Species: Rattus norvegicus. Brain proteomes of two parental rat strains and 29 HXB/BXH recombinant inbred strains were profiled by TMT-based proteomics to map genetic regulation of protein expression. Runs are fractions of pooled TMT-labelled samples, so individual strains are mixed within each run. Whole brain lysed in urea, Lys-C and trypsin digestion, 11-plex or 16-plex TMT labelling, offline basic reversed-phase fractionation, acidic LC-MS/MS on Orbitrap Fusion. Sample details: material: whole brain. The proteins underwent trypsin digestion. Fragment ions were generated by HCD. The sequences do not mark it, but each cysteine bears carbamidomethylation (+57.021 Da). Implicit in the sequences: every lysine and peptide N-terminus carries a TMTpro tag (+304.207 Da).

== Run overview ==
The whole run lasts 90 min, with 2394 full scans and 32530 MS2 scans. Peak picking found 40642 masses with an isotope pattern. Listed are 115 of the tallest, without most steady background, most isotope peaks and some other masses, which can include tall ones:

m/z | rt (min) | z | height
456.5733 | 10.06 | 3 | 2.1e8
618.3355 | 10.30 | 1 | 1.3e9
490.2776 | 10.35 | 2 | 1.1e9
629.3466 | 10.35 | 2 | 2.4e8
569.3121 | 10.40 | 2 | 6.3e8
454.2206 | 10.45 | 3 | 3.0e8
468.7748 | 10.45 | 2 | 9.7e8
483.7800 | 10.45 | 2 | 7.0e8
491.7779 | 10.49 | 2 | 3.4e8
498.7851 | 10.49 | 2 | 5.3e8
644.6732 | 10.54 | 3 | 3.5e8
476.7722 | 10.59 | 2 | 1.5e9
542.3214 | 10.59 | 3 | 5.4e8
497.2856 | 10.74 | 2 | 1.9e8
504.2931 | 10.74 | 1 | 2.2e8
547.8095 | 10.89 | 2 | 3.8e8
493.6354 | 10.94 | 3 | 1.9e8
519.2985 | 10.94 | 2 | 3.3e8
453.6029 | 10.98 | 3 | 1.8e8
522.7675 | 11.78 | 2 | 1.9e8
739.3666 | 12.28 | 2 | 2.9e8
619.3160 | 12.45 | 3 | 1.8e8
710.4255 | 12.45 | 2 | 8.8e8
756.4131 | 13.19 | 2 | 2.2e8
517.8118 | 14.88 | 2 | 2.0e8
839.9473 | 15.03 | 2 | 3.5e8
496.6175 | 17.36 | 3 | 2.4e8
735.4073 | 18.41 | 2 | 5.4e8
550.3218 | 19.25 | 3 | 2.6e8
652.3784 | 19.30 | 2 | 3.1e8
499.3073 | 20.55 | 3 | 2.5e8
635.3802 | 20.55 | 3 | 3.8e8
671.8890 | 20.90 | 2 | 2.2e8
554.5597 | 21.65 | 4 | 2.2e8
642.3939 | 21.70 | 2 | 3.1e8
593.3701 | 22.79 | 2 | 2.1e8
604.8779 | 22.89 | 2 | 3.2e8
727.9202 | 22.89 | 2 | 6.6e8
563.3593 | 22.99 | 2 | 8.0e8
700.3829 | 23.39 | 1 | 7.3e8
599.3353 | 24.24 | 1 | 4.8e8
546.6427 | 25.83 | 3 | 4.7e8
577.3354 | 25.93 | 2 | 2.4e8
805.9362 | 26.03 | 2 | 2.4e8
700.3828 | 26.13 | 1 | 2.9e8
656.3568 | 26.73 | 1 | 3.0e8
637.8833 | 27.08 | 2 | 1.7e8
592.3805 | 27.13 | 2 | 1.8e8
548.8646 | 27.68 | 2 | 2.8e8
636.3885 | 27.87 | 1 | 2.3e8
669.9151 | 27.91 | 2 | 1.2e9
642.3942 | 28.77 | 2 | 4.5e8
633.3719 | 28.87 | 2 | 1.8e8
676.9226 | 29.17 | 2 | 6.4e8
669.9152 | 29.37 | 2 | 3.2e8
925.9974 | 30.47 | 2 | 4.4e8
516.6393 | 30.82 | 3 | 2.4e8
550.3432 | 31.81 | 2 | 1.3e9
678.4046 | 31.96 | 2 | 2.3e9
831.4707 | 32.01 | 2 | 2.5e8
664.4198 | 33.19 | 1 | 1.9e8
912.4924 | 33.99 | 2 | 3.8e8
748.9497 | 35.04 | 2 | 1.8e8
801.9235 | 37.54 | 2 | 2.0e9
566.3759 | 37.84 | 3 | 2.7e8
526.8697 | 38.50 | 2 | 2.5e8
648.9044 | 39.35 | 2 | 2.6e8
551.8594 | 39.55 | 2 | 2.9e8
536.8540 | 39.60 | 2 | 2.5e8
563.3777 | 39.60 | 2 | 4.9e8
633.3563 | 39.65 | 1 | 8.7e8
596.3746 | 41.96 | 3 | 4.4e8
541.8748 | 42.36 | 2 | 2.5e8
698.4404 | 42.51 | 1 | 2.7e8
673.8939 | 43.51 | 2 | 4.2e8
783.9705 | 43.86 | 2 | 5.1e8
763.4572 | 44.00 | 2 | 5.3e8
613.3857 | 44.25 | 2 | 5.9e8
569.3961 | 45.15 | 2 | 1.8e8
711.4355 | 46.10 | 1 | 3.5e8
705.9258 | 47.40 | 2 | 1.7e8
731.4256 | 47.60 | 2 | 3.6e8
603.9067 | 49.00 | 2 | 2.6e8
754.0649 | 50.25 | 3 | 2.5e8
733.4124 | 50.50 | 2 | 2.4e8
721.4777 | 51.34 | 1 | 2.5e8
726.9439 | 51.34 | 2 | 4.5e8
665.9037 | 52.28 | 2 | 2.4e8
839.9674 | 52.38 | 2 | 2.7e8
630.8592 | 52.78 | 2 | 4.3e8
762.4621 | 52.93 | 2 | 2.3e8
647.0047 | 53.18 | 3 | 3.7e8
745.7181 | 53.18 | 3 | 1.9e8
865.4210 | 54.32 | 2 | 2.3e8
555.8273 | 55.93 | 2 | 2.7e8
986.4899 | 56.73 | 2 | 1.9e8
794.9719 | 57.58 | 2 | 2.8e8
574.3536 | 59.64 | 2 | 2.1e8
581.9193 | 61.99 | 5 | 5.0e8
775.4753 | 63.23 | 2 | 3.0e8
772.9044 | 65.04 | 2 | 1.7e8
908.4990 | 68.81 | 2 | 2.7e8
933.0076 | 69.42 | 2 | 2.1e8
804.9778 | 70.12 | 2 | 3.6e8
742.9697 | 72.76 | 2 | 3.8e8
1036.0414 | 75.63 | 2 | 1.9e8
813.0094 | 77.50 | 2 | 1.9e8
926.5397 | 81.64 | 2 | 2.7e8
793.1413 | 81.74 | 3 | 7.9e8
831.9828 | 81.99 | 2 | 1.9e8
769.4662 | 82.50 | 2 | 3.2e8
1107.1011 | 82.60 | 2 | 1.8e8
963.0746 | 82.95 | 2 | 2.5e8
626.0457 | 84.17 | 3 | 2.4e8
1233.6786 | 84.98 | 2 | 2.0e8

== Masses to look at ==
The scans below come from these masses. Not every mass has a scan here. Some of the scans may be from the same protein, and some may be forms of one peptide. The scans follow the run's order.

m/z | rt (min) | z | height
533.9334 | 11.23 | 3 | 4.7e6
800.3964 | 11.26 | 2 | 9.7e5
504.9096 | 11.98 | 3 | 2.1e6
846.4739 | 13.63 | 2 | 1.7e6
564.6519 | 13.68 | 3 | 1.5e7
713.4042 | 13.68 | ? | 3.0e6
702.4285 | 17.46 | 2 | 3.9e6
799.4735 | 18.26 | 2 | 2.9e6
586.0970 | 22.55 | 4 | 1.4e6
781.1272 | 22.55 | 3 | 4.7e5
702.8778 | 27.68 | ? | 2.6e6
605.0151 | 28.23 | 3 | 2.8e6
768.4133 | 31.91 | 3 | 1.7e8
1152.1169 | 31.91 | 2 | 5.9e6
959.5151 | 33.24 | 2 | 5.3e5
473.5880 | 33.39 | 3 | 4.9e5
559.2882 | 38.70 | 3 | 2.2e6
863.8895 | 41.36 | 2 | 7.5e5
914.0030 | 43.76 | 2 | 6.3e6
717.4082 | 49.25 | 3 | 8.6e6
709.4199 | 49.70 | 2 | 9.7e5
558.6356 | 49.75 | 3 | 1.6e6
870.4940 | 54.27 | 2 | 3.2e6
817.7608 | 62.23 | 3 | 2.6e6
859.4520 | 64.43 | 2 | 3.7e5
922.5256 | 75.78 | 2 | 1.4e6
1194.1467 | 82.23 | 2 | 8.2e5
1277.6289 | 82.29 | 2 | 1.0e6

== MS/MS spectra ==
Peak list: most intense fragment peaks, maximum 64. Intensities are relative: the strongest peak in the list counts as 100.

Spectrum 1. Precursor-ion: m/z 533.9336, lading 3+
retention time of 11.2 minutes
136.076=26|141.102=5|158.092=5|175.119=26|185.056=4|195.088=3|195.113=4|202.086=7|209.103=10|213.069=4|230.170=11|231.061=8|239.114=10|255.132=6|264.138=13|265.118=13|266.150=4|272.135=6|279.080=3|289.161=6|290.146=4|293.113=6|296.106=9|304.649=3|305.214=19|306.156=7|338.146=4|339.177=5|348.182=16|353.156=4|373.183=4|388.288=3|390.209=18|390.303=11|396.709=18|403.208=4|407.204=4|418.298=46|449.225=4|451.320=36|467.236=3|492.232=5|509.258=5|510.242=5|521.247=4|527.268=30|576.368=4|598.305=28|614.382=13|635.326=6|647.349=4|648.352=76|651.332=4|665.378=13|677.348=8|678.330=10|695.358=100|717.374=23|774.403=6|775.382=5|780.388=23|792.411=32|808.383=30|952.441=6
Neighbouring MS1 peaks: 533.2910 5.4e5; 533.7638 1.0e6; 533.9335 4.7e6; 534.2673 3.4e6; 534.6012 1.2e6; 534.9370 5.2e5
Sequences that fit:
1. LDDCPPAHTNR (prob. 99%)
Protein: Rho GTPase-activating protein 21 (Arhgap21, A0A8I6GDA1)
Peak assignments: y1 = 175.119; y2 = 289.161; y3 = 390.209; y4 = 527.268; y4++ = 264.138; y5 = 598.305; y6 = 695.358; y6++ = 348.182; y7 = 792.411; y7++ = 396.709; y8 = 952.441; b1 = 418.298; b3 = 648.352; b4 = 808.383; y1-NH3 = 158.092; y2-NH3 = 272.135; y3-NH3 = 373.183; y4-H2O = 509.258; y4-NH3 = 510.242; y4-H2O++ = 255.132; y6-H2O = 677.348; y6-NH3 = 678.330; y6-H2O++ = 339.177; y7-H2O = 774.403; y7-NH3 = 775.382; a1 = 390.303; a4 = 780.388; int PP = 195.113; int AH = 209.103; int DD = 231.061; int HT = 239.114; int PPA = 266.150; int PAH = 306.156; int HTN = 353.156; int PPAH = 403.208; int PAHT = 407.204; int PAHTN = 521.247; tag ion = 305.214

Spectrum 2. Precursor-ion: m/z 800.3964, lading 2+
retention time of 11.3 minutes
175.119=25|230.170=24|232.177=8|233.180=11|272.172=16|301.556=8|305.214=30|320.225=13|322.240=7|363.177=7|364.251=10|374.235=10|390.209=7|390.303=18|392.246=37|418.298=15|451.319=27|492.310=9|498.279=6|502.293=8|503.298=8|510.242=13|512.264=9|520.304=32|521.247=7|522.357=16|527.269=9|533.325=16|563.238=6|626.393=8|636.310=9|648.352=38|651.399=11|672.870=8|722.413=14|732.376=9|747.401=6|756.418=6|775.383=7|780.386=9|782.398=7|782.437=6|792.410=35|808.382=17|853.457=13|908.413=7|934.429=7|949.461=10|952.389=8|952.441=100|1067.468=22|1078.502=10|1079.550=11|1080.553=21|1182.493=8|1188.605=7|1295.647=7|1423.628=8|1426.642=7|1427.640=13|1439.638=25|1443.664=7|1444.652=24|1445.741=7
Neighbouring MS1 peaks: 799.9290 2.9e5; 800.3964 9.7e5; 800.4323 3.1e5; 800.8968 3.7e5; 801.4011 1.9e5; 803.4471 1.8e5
The same neutral mass as scan 1, at another charge and at about the same time. The peaks in common include scan 1's b1, b3, b4, y1, y3, y4, y7 and y8.
Sequences that fit:
1. LDDCPPAHTNR (prob. 99%)
Protein: Rho GTPase-activating protein 21 (Arhgap21, A0A8I6GDA1)
Peak assignments: y1 = 175.119; y3 = 390.209; y4 = 527.269; y7 = 792.410; y8 = 952.441; y9 = 1067.468; y10 = 1182.493; b1 = 418.298; b2 = 533.325; b3 = 648.352; b4 = 808.382; y4-NH3 = 510.242; y7-NH3 = 775.383; y8-H2O = 934.429; a1 = 390.303; a4 = 780.386; int PAHTN = 521.247; tag ion = 305.214

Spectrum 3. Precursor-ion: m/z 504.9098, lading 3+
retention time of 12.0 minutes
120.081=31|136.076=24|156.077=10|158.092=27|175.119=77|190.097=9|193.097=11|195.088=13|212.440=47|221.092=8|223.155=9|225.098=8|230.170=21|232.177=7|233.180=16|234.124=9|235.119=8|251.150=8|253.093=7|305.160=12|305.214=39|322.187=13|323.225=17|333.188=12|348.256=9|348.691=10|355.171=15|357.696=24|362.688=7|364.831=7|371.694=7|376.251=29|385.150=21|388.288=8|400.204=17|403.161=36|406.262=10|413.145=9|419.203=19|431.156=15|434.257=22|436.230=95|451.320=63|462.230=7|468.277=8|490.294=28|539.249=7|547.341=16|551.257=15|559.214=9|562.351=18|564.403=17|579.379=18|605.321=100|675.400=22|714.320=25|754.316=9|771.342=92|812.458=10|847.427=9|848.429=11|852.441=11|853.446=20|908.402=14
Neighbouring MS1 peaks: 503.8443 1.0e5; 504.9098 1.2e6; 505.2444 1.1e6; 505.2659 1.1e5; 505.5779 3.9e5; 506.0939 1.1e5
Sequences that fit:
1. ANDHGYDNFR (prob. 99%)
Protein: Endothelin receptor type B (Ednrb, P21451)
Peak assignments: y1 = 175.119; y2 = 322.187; y3 = 436.230; y4 = 551.257; y5 = 714.320; y6 = 771.342; y7 = 908.402; b1 = 376.251; b2 = 490.294; b3 = 605.321; b4++ = 371.694; b5++ = 400.204; b7++ = 539.249; y1-NH3 = 158.092; y2-NH3 = 305.160; y3-NH3 = 419.203; y6-NH3 = 754.316; b4-H2O++ = 362.688; a1 = 348.256; int GY-CO = 193.097; int HG = 195.088; int GY = 221.092; int DH-CO = 225.098; int DH = 253.093; immonium F = 120.081; immonium Y = 136.076; tag ion = 305.214

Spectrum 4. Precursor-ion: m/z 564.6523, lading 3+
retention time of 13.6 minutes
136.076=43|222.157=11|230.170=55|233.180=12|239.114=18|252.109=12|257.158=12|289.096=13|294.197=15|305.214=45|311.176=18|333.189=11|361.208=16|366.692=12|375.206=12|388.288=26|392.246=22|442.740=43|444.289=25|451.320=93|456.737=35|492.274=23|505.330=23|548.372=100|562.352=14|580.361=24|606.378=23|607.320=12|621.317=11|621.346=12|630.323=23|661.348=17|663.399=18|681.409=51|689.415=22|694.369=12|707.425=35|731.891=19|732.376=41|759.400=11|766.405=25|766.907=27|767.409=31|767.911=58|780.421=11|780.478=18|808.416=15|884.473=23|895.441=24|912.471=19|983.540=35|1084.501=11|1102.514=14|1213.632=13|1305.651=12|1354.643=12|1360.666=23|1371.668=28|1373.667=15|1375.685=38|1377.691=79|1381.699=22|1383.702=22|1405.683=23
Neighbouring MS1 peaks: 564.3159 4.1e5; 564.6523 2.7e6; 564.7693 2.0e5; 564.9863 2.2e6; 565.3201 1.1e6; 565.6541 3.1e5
Sequences that fit:
1. RCQYVTEK (prob. 99%)
Protein: Fructose-bisphosphate aldolase A (Aldoa, P05065)
Peak assignments: y1 = 451.320; y2 = 580.361; y3 = 681.409; y4 = 780.478; b2 = 621.346; b2++ = 311.176; b3++ = 375.206; b4 = 912.471; b4++ = 456.737; b7++ = 621.317; y2-H2O = 562.352; y3-H2O = 663.399; y7-H2O++ = 607.320; b3-NH3 = 732.376; b3-NH3++ = 366.692; b4-NH3 = 895.441; a4 = 884.473; immonium Y = 136.076; tag ion = 305.214

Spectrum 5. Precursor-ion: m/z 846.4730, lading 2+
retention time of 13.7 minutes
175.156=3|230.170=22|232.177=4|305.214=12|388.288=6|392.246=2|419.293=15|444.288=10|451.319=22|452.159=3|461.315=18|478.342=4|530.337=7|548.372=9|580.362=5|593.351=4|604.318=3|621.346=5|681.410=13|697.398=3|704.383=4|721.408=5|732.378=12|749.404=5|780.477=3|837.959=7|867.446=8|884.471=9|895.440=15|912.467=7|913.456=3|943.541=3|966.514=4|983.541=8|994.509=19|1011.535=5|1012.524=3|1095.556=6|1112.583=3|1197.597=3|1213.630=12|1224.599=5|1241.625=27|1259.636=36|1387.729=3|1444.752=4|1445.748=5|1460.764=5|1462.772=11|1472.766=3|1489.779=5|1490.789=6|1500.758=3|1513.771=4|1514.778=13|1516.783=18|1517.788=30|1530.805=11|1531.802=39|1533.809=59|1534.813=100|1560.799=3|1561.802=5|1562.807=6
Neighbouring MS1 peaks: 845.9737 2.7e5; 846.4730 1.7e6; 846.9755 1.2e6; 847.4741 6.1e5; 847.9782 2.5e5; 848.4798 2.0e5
Same neutral mass as scan 4, in a different charge state and at about the same time. Shared peaks include scan 4's b2, b4, y1, y2, y3 and y4.
Sequences that fit:
1. RCQYVTEK (prob. 99%)
Protein: Fructose-bisphosphate aldolase A (Aldoa, P05065)
Peak assignments: y1 = 451.319; y2 = 580.362; y3 = 681.410; y4 = 780.477; y5 = 943.541; b1 = 461.315; b2 = 621.346; b3 = 749.404; b4 = 912.467; b5 = 1011.535; b6 = 1112.583; b7 = 1241.625; b2-NH3 = 604.318; b3-NH3 = 732.378; b4-NH3 = 895.440; b5-NH3 = 994.509; b6-NH3 = 1095.556; b7-NH3 = 1224.599; a2 = 593.351; a3 = 721.408; a4 = 884.471; a5 = 983.541; a7 = 1213.630; p-NH3++ = 837.959; int CQY = 452.159; tag ion = 305.214

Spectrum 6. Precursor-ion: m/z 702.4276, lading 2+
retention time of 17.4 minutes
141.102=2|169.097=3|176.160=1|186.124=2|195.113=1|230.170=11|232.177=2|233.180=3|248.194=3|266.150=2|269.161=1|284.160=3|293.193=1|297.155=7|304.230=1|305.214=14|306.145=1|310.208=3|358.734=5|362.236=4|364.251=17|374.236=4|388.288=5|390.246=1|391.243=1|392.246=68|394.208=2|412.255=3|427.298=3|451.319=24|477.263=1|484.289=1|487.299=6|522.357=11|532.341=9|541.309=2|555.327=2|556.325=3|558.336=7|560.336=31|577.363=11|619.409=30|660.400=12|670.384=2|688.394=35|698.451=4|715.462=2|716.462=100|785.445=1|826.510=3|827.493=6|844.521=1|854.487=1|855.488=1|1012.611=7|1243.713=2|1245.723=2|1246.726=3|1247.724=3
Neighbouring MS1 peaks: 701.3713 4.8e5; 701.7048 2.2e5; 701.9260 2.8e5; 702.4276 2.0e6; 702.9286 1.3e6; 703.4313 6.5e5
Sequences that fit:
1. SPAQPPAK (prob. 99%)
Protein: Protein piccolo (Pclo, Q9JKS6)
Peak assignments: y1 = 451.319; y2 = 522.357; y3 = 619.409; y4 = 716.462; y4++ = 358.734; y5 = 844.521; y7 = 1012.611; b1 = 392.246; b3 = 560.336; b4 = 688.394; b5 = 785.445; y4-H2O = 698.451; y5-NH3 = 827.493; b4-H2O = 670.384; a1 = 364.251; a3 = 532.341; a4 = 660.400; int PA-CO = 141.102; int PA = 169.097; int PP = 195.113; int PPA = 266.150; int PAQ = 297.155; int PAQP = 394.208; tag ion = 305.214

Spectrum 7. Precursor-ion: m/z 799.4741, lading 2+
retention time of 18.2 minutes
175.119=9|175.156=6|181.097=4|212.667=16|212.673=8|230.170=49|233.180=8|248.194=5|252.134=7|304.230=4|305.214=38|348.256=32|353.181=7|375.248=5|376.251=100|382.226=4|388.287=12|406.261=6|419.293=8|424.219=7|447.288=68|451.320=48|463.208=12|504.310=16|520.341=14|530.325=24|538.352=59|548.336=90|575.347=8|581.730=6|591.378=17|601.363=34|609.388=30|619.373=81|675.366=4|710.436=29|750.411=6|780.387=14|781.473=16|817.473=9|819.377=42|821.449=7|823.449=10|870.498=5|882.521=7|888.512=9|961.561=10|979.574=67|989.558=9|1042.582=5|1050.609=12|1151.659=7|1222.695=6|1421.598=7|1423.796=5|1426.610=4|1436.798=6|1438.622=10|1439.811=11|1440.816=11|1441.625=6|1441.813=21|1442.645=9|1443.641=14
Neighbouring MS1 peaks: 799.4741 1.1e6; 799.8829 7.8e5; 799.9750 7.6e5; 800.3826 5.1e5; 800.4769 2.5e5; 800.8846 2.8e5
Sequences that fit:
1. AATAPTATASK (prob. 99%)
Protein: Protein piccolo (Pclo, Q9JKS6)
Peak assignments: y1 = 451.320; y2 = 538.352; y3 = 609.388; y4 = 710.436; y5 = 781.473; y6 = 882.521; y7 = 979.574; y8 = 1050.609; y9 = 1151.659; y10 = 1222.695; b1 = 376.251; b2 = 447.288; b3 = 548.336; b4 = 619.373; b6 = 817.473; b7 = 888.512; b8 = 989.558; y3-H2O = 591.378; y7-H2O = 961.561; b3-H2O = 530.325; b4-H2O = 601.363; b7-H2O = 870.498; b9-H2O = 1042.582; a1 = 348.256; a2 = 419.293; a3 = 520.341; tag ion = 305.214

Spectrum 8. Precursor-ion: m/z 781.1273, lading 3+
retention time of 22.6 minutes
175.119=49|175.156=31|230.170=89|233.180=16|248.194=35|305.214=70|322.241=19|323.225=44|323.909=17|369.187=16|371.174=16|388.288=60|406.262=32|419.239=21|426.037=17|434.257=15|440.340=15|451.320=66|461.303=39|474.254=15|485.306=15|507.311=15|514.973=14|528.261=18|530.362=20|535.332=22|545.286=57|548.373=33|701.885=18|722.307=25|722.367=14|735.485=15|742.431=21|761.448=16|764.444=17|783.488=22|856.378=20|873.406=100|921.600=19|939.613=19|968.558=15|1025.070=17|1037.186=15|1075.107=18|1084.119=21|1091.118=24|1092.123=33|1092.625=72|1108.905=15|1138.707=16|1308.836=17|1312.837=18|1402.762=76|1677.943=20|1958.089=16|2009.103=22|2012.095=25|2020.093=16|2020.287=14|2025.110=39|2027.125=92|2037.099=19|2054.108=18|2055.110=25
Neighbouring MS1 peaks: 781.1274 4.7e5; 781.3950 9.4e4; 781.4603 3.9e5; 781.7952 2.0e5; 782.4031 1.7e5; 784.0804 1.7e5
Sequences that fit:
1. TTKPKPACPLCR (prob. 99%)
Protein: Protein piccolo (Pclo, Q9JKS6)
Peak assignments: y1 = 175.119; y4 = 545.286; y7 = 873.406; y9 = 1402.762; y9++ = 701.885; y11++ = 968.558; b1 = 406.262; b2 = 507.311; b3 = 939.613; y4-NH3 = 528.261; y7-NH3 = 856.378; b3-H2O = 921.600; b3-H2O++ = 461.303; int CPL = 371.174; tag ion = 305.214

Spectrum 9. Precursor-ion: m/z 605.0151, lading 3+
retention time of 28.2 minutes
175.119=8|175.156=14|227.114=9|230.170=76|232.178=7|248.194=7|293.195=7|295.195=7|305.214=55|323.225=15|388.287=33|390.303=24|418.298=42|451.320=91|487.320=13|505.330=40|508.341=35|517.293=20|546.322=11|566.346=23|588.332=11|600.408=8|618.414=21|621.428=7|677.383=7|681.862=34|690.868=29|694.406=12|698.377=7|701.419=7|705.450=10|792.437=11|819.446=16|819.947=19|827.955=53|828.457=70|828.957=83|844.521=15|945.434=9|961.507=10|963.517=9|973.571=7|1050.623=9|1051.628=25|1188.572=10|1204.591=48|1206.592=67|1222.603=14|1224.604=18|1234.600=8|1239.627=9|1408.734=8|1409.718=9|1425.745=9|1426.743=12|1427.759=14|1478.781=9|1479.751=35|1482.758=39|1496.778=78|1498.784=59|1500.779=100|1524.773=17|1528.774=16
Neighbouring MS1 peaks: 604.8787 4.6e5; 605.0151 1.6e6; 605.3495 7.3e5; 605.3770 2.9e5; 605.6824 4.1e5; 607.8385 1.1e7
Sequences that fit:
1. LSISREEQDK (prob. 99%)
Protein: Acetyl-CoA acetyltransferase, mitochondrial (Acat1, P17764)
Peak assignments: y1 = 451.320; y2 = 566.346; y3 = 694.406; y9++ = 698.377; b1 = 418.298; b2 = 505.330; b3 = 618.414; b4 = 705.450; b9++ = 681.862; y3-NH3 = 677.383; b2-H2O = 487.320; b3-H2O = 600.408; b5-NH3 = 844.521; b6-NH3 = 973.571; a1 = 390.303; tag ion = 305.214

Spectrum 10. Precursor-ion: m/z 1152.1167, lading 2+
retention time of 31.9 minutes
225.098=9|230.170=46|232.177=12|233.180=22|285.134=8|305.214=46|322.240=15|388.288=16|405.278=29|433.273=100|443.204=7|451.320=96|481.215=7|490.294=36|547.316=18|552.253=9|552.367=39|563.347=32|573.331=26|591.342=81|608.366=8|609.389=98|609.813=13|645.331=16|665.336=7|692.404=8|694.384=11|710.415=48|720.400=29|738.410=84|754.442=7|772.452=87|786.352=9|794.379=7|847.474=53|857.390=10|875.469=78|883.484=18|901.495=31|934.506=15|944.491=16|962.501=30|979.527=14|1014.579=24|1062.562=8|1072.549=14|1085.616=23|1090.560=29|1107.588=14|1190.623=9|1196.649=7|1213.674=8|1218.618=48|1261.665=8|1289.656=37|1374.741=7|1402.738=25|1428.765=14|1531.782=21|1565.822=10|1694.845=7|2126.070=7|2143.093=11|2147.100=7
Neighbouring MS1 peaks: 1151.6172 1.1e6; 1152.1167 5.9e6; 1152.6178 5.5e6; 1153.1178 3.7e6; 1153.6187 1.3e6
Sequences that fit:
1. QGTFHSQQALEYGTK (prob. 99%)
Protein: Succinate--CoA ligase [ADP/GDP-forming] subunit alpha, mitochondrial (Suclg1, P13086)
Peak assignments: y1 = 451.320; y2 = 552.367; y3 = 609.389; y4 = 772.452; y5 = 901.495; y6 = 1014.579; y7 = 1085.616; y8 = 1213.674; y10 = 1428.765; y11 = 1565.822; b1 = 433.273; b2 = 490.294; b3 = 591.342; b4 = 738.410; b5 = 875.469; b6 = 962.501; b7 = 1090.560; b8 = 1218.618; b8++ = 609.813; b9 = 1289.656; b9++ = 645.331; b10 = 1402.738; b11 = 1531.782; b12 = 1694.845; y4-H2O = 754.442; y5-H2O = 883.484; y8-NH3 = 1196.649; b3-H2O = 573.331; b4-H2O = 720.400; b6-H2O = 944.491; b7-H2O = 1072.549; a1 = 405.278; a3 = 563.347; a4 = 710.415; a5 = 847.474; a6 = 934.506; a7 = 1062.562; a8 = 1190.623; a9 = 1261.665; a10 = 1374.741; int HS = 225.098; int FH = 285.134; int GTFH = 443.204; int HSQQ = 481.215; tag ion = 305.214

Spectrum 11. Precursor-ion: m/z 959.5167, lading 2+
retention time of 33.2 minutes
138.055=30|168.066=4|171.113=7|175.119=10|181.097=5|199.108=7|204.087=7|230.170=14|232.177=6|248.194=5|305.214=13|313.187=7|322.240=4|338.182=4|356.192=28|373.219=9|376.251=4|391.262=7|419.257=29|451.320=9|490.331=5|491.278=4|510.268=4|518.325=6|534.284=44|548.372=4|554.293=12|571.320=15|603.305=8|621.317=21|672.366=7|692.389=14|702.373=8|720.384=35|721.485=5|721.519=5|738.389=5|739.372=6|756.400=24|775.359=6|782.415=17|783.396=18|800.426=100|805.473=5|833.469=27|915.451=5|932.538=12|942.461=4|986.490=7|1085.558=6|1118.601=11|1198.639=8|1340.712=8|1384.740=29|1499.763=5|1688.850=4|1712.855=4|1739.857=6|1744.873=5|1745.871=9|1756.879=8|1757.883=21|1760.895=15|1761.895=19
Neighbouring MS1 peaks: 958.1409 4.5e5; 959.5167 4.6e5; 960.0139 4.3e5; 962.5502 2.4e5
Sequences that fit:
1. NDSVIVADQTPTPTR (prob. 99%)
Protein: Cyclic AMP-dependent transcription factor ATF-2 (Atf2, Q00969)
Peak assignments: y1 = 175.119; y3 = 373.219; y5 = 571.320; y6 = 672.366; y7 = 800.426; y8 = 915.451; y9 = 986.490; y10 = 1085.558; y11 = 1198.639; y13 = 1384.740; y14 = 1499.763; b1 = 419.257; b2 = 534.284; b3 = 621.317; b4 = 720.384; b5 = 833.469; b6 = 932.538; b8 = 1118.601; y3-NH3 = 356.192; y5-NH3 = 554.293; y7-H2O = 782.415; y7-NH3 = 783.396; b3-H2O = 603.305; b4-H2O = 702.373; a1 = 391.262; a4 = 692.389; a5 = 805.473; int VA = 171.113; int TP-H2O = 181.097; int TP = 199.108; tag ion = 305.214

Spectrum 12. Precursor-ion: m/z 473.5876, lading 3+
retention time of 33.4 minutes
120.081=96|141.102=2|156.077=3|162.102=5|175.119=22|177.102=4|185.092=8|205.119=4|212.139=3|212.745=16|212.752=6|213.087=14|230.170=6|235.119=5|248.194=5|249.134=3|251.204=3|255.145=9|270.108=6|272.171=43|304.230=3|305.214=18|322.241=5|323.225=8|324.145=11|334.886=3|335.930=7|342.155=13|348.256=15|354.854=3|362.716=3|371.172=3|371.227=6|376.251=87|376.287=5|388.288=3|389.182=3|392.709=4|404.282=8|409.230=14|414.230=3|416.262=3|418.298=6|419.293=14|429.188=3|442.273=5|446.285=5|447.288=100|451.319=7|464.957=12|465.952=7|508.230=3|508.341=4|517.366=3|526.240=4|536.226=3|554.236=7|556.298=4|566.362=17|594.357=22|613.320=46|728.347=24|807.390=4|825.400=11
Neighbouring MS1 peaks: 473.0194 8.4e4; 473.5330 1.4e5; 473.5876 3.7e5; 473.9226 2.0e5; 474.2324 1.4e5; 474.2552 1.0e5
Sequences that fit:
1. AAFPDGFHPR (prob. 99%)
Protein: Hormone-sensitive lipase (Lipe, P15304)
Peak assignments: y1 = 175.119; y2 = 272.171; y3 = 409.230; y3++ = 205.119; y4 = 556.298; y5 = 613.320; y6 = 728.347; y7 = 825.400; b1 = 376.251; b2 = 447.288; b3 = 594.357; y2-NH3 = 255.145; y7-H2O = 807.390; a1 = 348.256; a2 = 419.293; a3 = 566.362; int PD-CO = 185.092; int PD = 213.087; int HP = 235.119; int PDG = 270.108; int GFH = 342.155; int PDGFH = 554.236; immonium F = 120.081; tag ion = 305.214

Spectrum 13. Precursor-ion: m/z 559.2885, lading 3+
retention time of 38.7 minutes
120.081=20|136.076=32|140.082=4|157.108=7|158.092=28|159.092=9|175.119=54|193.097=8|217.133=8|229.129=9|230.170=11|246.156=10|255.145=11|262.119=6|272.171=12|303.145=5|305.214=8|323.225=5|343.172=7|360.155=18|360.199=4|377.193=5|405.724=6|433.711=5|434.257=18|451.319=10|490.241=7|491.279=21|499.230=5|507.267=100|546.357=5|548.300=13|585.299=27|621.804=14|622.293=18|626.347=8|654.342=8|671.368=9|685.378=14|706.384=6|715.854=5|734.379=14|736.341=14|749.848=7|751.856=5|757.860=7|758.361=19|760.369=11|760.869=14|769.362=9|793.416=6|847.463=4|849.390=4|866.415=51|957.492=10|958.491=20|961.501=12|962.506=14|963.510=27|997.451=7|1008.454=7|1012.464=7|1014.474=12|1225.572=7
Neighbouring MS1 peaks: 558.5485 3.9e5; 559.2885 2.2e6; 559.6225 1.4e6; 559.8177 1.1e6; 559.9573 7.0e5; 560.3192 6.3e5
Sequences that fit:
1. EGYRPFDFNAR (prob. 99%)
Protein: L-2-hydroxyglutarate dehydrogenase, mitochondrial (L2hgdh, D3ZVS2)
Peak assignments: y1 = 175.119; y2 = 246.156; y3 = 360.199; y4 = 507.267; y5 = 622.293; y6 = 769.362; y7 = 866.415; y7++ = 433.711; y10++ = 621.804; b1 = 434.257; b2 = 491.279; b3 = 654.342; b4++ = 405.724; b7++ = 585.299; b9++ = 715.854; y1-H2O = 157.108; y1-NH3 = 158.092; y2-NH3 = 229.129; y3-NH3 = 343.172; y4-NH3 = 490.241; y7-NH3 = 849.390; y10-NH3 = 1225.572; b4-NH3 = 793.416; a3 = 626.347; int FN = 262.119; int PFD = 360.155; int GYR = 377.193; immonium F = 120.081; immonium Y = 136.076; tag ion = 305.214

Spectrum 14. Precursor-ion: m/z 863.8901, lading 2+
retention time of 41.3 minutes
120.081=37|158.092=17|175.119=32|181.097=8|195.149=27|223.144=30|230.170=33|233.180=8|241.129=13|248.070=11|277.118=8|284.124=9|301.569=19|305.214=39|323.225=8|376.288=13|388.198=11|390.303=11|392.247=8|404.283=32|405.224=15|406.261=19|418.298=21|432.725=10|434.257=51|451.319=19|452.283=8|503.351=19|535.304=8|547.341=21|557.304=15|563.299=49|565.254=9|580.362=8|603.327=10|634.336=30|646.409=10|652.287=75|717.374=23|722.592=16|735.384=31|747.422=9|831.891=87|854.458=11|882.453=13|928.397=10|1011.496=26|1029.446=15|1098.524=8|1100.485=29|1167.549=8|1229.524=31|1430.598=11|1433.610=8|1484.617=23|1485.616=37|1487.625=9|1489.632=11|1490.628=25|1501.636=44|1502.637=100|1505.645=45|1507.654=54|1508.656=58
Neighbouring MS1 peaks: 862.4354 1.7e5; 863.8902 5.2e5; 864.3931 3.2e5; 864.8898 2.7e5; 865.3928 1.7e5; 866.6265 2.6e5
Sequences that fit:
1. EEATFESCFM[+15.9949]R (prob. 99%)
Protein: Synaptotagmin-12 (Syt12, P97610)
Peak assignments: y1 = 175.119; b1 = 434.257; b2 = 563.299; b3 = 634.336; b4 = 735.384; b5 = 882.453; b6 = 1011.496; b7 = 1098.524; y1-NH3 = 158.092; y3-CH4SO = 405.224; y4-CH4SO = 565.254; y5-CH4SO = 652.287; y7-CH4SO = 928.397; y8-CH4SO = 1029.446; y9-CH4SO = 1100.485; y10-CH4SO = 1229.524; b4-H2O = 717.374; a1 = 406.261; a2 = 535.304; a5 = 854.458; p-CH4SO++ = 831.891; immonium F = 120.081; tag ion = 305.214

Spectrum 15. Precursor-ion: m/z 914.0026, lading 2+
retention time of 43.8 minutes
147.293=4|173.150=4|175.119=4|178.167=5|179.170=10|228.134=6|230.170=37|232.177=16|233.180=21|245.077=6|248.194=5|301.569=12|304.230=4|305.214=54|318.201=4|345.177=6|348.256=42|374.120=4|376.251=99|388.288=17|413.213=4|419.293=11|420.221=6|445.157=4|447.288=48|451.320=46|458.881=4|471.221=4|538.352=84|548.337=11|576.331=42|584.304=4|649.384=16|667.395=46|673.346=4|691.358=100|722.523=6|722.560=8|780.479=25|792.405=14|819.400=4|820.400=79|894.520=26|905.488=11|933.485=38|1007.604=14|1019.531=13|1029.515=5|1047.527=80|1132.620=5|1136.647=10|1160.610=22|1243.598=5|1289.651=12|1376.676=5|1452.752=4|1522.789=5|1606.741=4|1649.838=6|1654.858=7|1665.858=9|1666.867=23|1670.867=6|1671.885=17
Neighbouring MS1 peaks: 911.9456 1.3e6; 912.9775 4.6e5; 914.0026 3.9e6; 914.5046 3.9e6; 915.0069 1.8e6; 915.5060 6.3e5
Sequences that fit:
1. AAEDELNIESK (prob. 99%)
Protein: Mitochondrial inner membrane m-AAA protease component paraplegin (Spg7, Q7TT47)
Peak assignments: y1 = 451.320; y2 = 538.352; y3 = 667.395; y4 = 780.479; y5 = 894.520; y6 = 1007.604; y7 = 1136.647; b1 = 376.251; b2 = 447.288; b3 = 576.331; b4 = 691.358; b5 = 820.400; b6 = 933.485; b7 = 1047.527; b8 = 1160.610; b9 = 1289.651; b10 = 1376.676; y3-H2O = 649.384; b4-H2O = 673.346; b7-H2O = 1029.515; a1 = 348.256; a2 = 419.293; a3 = 548.337; a5 = 792.405; a7 = 1019.531; a8 = 1132.620; p-NH3++ = 905.488; int LN = 228.134; int ED = 245.077; int EDE = 374.120; int AEDE = 445.157; tag ion = 305.214

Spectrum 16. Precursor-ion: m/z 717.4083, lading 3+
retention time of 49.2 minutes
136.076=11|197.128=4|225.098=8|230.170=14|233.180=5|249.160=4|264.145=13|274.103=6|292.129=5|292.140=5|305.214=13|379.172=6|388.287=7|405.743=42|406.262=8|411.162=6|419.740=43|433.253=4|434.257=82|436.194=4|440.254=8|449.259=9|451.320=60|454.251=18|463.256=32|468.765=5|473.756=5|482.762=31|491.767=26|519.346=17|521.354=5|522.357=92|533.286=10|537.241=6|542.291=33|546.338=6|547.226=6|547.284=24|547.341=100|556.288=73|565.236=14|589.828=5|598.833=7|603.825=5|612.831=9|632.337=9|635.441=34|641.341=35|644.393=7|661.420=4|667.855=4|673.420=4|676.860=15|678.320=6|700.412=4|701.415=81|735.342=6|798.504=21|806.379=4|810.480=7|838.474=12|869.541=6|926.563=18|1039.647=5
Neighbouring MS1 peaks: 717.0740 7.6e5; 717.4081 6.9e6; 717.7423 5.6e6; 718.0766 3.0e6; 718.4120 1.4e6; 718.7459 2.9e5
Sequences that fit:
1. EIPGHSGEIGAYIAK (prob. 99%)
Protein: Protein piccolo (Pclo, Q9JKS6)
Peak assignments: y1 = 451.320; y2 = 522.357; y3 = 635.441; y4 = 798.504; y5 = 869.541; y6 = 926.563; y7 = 1039.647; b1 = 434.257; b2 = 547.341; b3 = 644.393; b4 = 701.415; b5 = 838.474; b5++ = 419.740; b6++ = 463.256; b7++ = 491.767; b8++ = 556.288; b9++ = 612.831; b10++ = 641.341; b11++ = 676.860; b6-H2O++ = 454.251; b7-H2O++ = 482.762; b8-H2O++ = 547.284; b9-H2O++ = 603.825; b10-H2O++ = 632.337; b11-H2O++ = 667.855; a1 = 406.262; a2 = 519.346; a4 = 673.420; a5 = 810.480; int HS = 225.098; int SGE = 274.103; int GAY = 292.129; int PGH = 292.140; int PGHS = 379.172; int HSGE = 411.162; int PGHSG = 436.194; int PGHSGE = 565.236; immonium Y = 136.076; tag ion = 305.214

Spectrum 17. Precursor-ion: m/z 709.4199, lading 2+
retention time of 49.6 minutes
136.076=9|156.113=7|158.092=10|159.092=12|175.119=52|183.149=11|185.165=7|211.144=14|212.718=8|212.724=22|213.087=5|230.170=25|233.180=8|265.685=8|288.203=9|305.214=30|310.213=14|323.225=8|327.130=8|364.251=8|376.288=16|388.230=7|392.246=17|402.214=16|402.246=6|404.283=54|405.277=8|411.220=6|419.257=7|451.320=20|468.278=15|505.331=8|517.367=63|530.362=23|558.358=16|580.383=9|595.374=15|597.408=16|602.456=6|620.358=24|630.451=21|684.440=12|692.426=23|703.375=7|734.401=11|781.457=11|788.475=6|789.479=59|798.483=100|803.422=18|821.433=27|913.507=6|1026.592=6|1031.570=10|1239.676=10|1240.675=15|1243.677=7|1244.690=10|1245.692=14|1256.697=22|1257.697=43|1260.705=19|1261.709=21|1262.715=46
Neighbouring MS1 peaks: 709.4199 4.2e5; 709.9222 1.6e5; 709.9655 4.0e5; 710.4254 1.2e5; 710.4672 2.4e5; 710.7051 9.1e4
Sequences that fit:
1. SLDNSPLVIR (prob. 99%)
Protein: Protocadherin Fat 3 (Fat3, Q8R508)
Peak assignments: y1 = 175.119; y2 = 288.203; y5 = 597.408; y6 = 684.440; y7 = 798.483; y8 = 913.507; y9 = 1026.592; b1 = 392.246; b2 = 505.331; b3 = 620.358; b4 = 734.401; b5 = 821.433; b7 = 1031.570; y1-NH3 = 158.092; y5-NH3 = 580.383; y7-NH3 = 781.457; b5-H2O = 803.422; a1 = 364.251; int PLV = 310.213; tag ion = 305.214

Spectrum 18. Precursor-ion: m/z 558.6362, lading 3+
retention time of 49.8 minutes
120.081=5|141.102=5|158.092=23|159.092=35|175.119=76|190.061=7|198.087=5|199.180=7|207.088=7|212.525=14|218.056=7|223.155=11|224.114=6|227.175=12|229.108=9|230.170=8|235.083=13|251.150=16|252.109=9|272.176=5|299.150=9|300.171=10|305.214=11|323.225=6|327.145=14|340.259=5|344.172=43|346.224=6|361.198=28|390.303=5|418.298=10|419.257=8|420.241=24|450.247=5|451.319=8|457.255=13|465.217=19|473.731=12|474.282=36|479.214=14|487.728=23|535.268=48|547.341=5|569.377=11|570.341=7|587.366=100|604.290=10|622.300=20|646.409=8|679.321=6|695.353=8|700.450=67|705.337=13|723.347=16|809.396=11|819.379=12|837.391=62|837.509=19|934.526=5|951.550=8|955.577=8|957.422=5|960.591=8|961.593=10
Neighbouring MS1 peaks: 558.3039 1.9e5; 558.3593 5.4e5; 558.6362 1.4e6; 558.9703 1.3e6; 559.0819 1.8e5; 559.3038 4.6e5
Sequences that fit:
1. DDSTNHLLLWR (prob. 99%)
Protein: Rho guanine nucleotide exchange factor 17 (Arhgef17, A0A0G2JXT9)
Peak assignments: y1 = 175.119; y2 = 361.198; y3 = 474.282; y4 = 587.366; y5 = 700.450; y6 = 837.509; y6++ = 419.257; y7 = 951.550; b1 = 420.241; b2 = 535.268; b3 = 622.300; b4 = 723.347; b5 = 837.391; b6++ = 487.728; y1-NH3 = 158.092; y2-NH3 = 344.172; y3-NH3 = 457.255; y4-NH3 = 570.341; y7-NH3 = 934.526; b3-H2O = 604.290; b4-H2O = 705.337; b5-H2O = 819.379; b6-NH3 = 957.422; b6-NH3++ = 479.214; a4 = 695.353; a5 = 809.396; int LL-CO = 199.180; int HL-CO = 223.155; int NH-CO = 224.114; int LL = 227.175; int HL = 251.150; int NH = 252.109; int LW-CO = 272.176; int LW = 300.171; int LLL = 340.259; immonium W = 159.092; tag ion = 305.214

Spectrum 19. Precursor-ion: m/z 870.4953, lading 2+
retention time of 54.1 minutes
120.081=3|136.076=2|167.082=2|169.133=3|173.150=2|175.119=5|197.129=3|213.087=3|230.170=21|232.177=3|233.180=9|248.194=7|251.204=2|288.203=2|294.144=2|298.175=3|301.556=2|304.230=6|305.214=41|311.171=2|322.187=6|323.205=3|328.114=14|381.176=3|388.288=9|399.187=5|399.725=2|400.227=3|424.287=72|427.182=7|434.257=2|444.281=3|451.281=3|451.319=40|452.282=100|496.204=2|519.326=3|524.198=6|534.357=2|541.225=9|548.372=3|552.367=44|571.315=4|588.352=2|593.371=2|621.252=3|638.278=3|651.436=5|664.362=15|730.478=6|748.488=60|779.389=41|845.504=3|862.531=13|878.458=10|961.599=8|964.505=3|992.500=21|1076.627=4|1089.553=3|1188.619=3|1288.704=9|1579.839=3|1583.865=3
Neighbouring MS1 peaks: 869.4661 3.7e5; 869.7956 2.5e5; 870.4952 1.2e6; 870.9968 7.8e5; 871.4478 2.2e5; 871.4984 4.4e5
Sequences that fit:
1. FPDDVNPVTK (prob. 99%)
Protein: Succinate dehydrogenase assembly factor 4, mitochondrial (Sdhaf4, A6JJB3)
Peak assignments: y1 = 451.319; y2 = 552.367; y3 = 651.436; y4 = 748.488; y5 = 862.531; y6 = 961.599; y7 = 1076.627; y9 = 1288.704; b1 = 452.282; b3 = 664.362; b4 = 779.389; b5 = 878.458; b6 = 992.500; b7 = 1089.553; b8 = 1188.619; y2-H2O = 534.357; y4-H2O = 730.478; y5-NH3 = 845.504; a1 = 424.287; a6 = 964.505; int PV-CO = 169.133; int PV = 197.129; int PD = 213.087; int PVT = 298.175; int VNP = 311.171; int PDD = 328.114; int PDDV = 427.182; int PDDVN = 541.225; int PDDVNP = 638.278; immonium F = 120.081; tag ion = 305.214

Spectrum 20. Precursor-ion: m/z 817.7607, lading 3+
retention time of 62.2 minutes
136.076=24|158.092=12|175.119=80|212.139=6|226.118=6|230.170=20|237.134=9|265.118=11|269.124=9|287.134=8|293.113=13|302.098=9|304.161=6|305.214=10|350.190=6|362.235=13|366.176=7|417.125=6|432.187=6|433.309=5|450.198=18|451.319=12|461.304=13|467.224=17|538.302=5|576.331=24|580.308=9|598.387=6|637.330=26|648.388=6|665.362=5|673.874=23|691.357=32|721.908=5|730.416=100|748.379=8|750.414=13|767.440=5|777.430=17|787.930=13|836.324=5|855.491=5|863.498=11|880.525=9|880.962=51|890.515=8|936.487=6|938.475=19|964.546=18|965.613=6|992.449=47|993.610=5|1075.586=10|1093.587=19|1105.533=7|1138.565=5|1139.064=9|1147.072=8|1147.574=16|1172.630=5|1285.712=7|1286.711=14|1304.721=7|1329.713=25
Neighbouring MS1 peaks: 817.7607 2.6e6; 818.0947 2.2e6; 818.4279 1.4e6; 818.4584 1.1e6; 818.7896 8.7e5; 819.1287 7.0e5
Sequences that fit:
1. GVDDGEDIPRETLIGIYER (prob. 99%)
Protein: IQ motif and SEC7 domain-containing protein 1 (Iqsec1, A0A0G2JUG7)
Peak assignments: y1 = 175.119; y2 = 304.161; y3 = 467.224; y4 = 580.308; y5 = 637.330; y6 = 750.414; y7 = 863.498; y8 = 964.546; y9 = 1093.587; y11++ = 673.874; y12++ = 730.416; y13++ = 787.930; y15++ = 880.962; y16++ = 938.475; b1 = 362.235; b2 = 461.304; b3 = 576.331; b4 = 691.357; b5 = 748.379; b7 = 992.449; b8 = 1105.533; b15++ = 936.487; y1-NH3 = 158.092; y2-NH3 = 287.134; y3-NH3 = 450.198; y9-H2O = 1075.586; y11-NH3 = 1329.713; y11-NH3++ = 665.362; y12-NH3++ = 721.908; a2 = 433.309; int YE-CO = 265.118; int YE = 293.113; int DGE = 302.098; int DDGE = 417.125; immonium Y = 136.076; tag ion = 305.214

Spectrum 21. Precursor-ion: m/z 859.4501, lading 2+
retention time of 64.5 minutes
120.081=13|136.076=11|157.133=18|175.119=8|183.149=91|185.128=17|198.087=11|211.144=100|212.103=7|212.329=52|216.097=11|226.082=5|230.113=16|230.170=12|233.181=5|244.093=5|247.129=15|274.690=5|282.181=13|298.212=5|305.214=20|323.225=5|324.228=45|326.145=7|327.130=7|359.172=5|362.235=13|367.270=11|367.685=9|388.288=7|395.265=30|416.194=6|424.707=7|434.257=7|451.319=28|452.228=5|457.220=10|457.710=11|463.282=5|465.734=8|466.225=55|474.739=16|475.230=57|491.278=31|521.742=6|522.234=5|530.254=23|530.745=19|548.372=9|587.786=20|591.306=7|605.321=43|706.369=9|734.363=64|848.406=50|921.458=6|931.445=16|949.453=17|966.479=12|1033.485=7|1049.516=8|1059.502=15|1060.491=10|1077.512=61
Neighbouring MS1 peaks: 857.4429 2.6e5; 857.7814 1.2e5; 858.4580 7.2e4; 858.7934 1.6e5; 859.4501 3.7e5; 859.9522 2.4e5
Sequences that fit:
1. GENENTQPLLALD (prob. 99%)
Protein: Clavesin-1 (Clvs1, A6JFQ6)
Peak assignments: y2 = 247.129; b1 = 362.235; b2 = 491.278; b3 = 605.321; b4 = 734.363; b5 = 848.406; b6 = 949.453; b7 = 1077.512; b6-H2O = 931.445; b7-H2O = 1059.502; b7-NH3 = 1060.491; a2 = 463.282; a4 = 706.369; a6 = 921.458; a7 = 1049.516; int LLA = 298.212; int PLL = 324.228; int PLLA = 395.265; tag ion = 305.214

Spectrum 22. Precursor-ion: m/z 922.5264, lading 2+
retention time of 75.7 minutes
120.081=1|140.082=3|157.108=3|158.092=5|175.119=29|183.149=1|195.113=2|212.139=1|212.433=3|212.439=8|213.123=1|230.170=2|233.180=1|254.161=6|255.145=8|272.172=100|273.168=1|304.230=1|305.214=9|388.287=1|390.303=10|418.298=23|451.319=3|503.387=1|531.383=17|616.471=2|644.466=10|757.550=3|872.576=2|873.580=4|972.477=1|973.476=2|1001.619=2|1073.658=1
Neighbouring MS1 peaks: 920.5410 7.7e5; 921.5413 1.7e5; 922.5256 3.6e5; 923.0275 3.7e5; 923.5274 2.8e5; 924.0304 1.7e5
Sequences that fit:
1. ILIIDEATANVDPR (prob. 99%)
Protein: ATP-binding cassette subfamily C member 4 (Abcc4, F1M3J4)
Peak assignments: y1 = 175.119; y2 = 272.172; y9 = 972.477; b1 = 418.298; b2 = 531.383; b3 = 644.466; b4 = 757.550; b5 = 872.576; b6 = 1001.619; y1-H2O = 157.108; y1-NH3 = 158.092; y2-H2O = 254.161; y2-NH3 = 255.145; a1 = 390.303; a2 = 503.387; a3 = 616.471; tag ion = 305.214

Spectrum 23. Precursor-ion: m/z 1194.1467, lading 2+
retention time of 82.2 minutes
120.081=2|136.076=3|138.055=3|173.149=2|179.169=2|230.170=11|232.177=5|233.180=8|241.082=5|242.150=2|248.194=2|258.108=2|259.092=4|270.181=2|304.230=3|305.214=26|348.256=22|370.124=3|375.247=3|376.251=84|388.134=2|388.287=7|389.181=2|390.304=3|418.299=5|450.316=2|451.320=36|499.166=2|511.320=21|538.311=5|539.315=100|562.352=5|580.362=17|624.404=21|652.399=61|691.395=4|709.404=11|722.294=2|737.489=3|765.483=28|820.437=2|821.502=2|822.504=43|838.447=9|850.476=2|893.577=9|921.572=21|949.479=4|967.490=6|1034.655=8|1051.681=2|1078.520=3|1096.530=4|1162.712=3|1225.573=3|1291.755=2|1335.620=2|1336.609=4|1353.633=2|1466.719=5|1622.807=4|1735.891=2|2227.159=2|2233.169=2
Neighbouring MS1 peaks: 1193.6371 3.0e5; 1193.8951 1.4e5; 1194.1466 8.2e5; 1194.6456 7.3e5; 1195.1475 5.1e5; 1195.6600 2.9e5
Sequences that fit:
1. AYILGVLQEEEEEEK (prob. 99%)
Protein: Coiled-coil domain-containing protein 43 (Ccdc43, Q5BK07)
Peak assignments: y1 = 451.320; y2 = 580.362; y3 = 709.404; y4 = 838.447; y5 = 967.490; y6 = 1096.530; y7 = 1225.573; y8 = 1353.633; y9 = 1466.719; y11 = 1622.807; y12 = 1735.891; b1 = 376.251; b2 = 539.315; b3 = 652.399; b4 = 765.483; b5 = 822.504; b6 = 921.572; b7 = 1034.655; b8 = 1162.712; b9 = 1291.755; y2-H2O = 562.352; y3-H2O = 691.395; y4-H2O = 820.437; y5-H2O = 949.479; y6-H2O = 1078.520; y8-H2O = 1335.620; y8-NH3 = 1336.609; a1 = 348.256; a2 = 511.320; a3 = 624.404; a4 = 737.489; a6 = 893.577; int EE-H2O = 241.082; int LQ = 242.150; int QE = 258.108; int EE = 259.092; int LGV = 270.181; int EEE-H2O = 370.124; int EEE = 388.134; immonium Y = 136.076; tag ion = 305.214

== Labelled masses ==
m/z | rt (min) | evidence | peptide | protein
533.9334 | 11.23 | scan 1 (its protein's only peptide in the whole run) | LDDCPPAHTNR | Arhgap21 (rests on one peptide)
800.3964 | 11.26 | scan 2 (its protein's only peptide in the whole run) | LDDCPPAHTNR | Arhgap21 (rests on one peptide)
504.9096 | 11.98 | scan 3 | ANDHGYDNFR | Ednrb
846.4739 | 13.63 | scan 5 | RCQYVTEK | Aldoa
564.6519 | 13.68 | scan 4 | RCQYVTEK | Aldoa
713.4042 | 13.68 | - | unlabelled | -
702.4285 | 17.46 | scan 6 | SPAQPPAK | Pclo
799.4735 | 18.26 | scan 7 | AATAPTATASK | Pclo
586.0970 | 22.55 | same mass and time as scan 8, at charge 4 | TTKPKPACPLCR | Pclo
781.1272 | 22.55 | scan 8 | TTKPKPACPLCR | Pclo
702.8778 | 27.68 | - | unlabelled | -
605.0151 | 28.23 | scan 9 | LSISREEQDK | Acat1
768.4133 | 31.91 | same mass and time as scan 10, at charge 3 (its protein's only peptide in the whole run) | QGTFHSQQALEYGTK | Suclg1 (rests on one peptide)
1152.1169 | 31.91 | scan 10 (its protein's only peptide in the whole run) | QGTFHSQQALEYGTK | Suclg1 (rests on one peptide)
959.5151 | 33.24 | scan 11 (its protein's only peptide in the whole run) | NDSVIVADQTPTPTR | Atf2 (rests on one peptide)
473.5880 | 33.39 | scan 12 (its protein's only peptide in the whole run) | AAFPDGFHPR | Lipe (rests on one peptide)
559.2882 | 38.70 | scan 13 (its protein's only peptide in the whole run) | EGYRPFDFNAR | L2hgdh (rests on one peptide)
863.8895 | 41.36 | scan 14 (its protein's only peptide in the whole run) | EEATFESCFM[+15.9949]R | Syt12 (rests on one peptide)
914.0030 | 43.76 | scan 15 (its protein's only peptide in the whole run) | AAEDELNIESK | Spg7 (rests on one peptide)
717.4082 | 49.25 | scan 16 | EIPGHSGEIGAYIAK | Pclo
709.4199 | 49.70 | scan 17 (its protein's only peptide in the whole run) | SLDNSPLVIR | Fat3 (rests on one peptide)
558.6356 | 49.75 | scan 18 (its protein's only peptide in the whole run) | DDSTNHLLLWR | Arhgef17 (rests on one peptide)
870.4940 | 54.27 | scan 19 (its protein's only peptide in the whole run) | FPDDVNPVTK | Sdhaf4 (rests on one peptide)
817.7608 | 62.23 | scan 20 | GVDDGEDIPRETLIGIYER | Iqsec1
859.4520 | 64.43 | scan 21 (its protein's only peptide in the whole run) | GENENTQPLLALD | Clvs1 (rests on one peptide)
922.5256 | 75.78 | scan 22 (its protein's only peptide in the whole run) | ILIIDEATANVDPR | Abcc4 (rests on one peptide)
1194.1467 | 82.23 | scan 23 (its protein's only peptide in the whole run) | AYILGVLQEEEEEEK | Ccdc43 (rests on one peptide)
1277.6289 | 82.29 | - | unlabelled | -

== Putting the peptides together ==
- Scans 6, 7, 8 and 16: 4 peptides of Protein piccolo (Pclo, Q9JKS6). These scans cover residues 301-308, 598-608, 1003-1014 and 4468-4482 of its 5085 residues.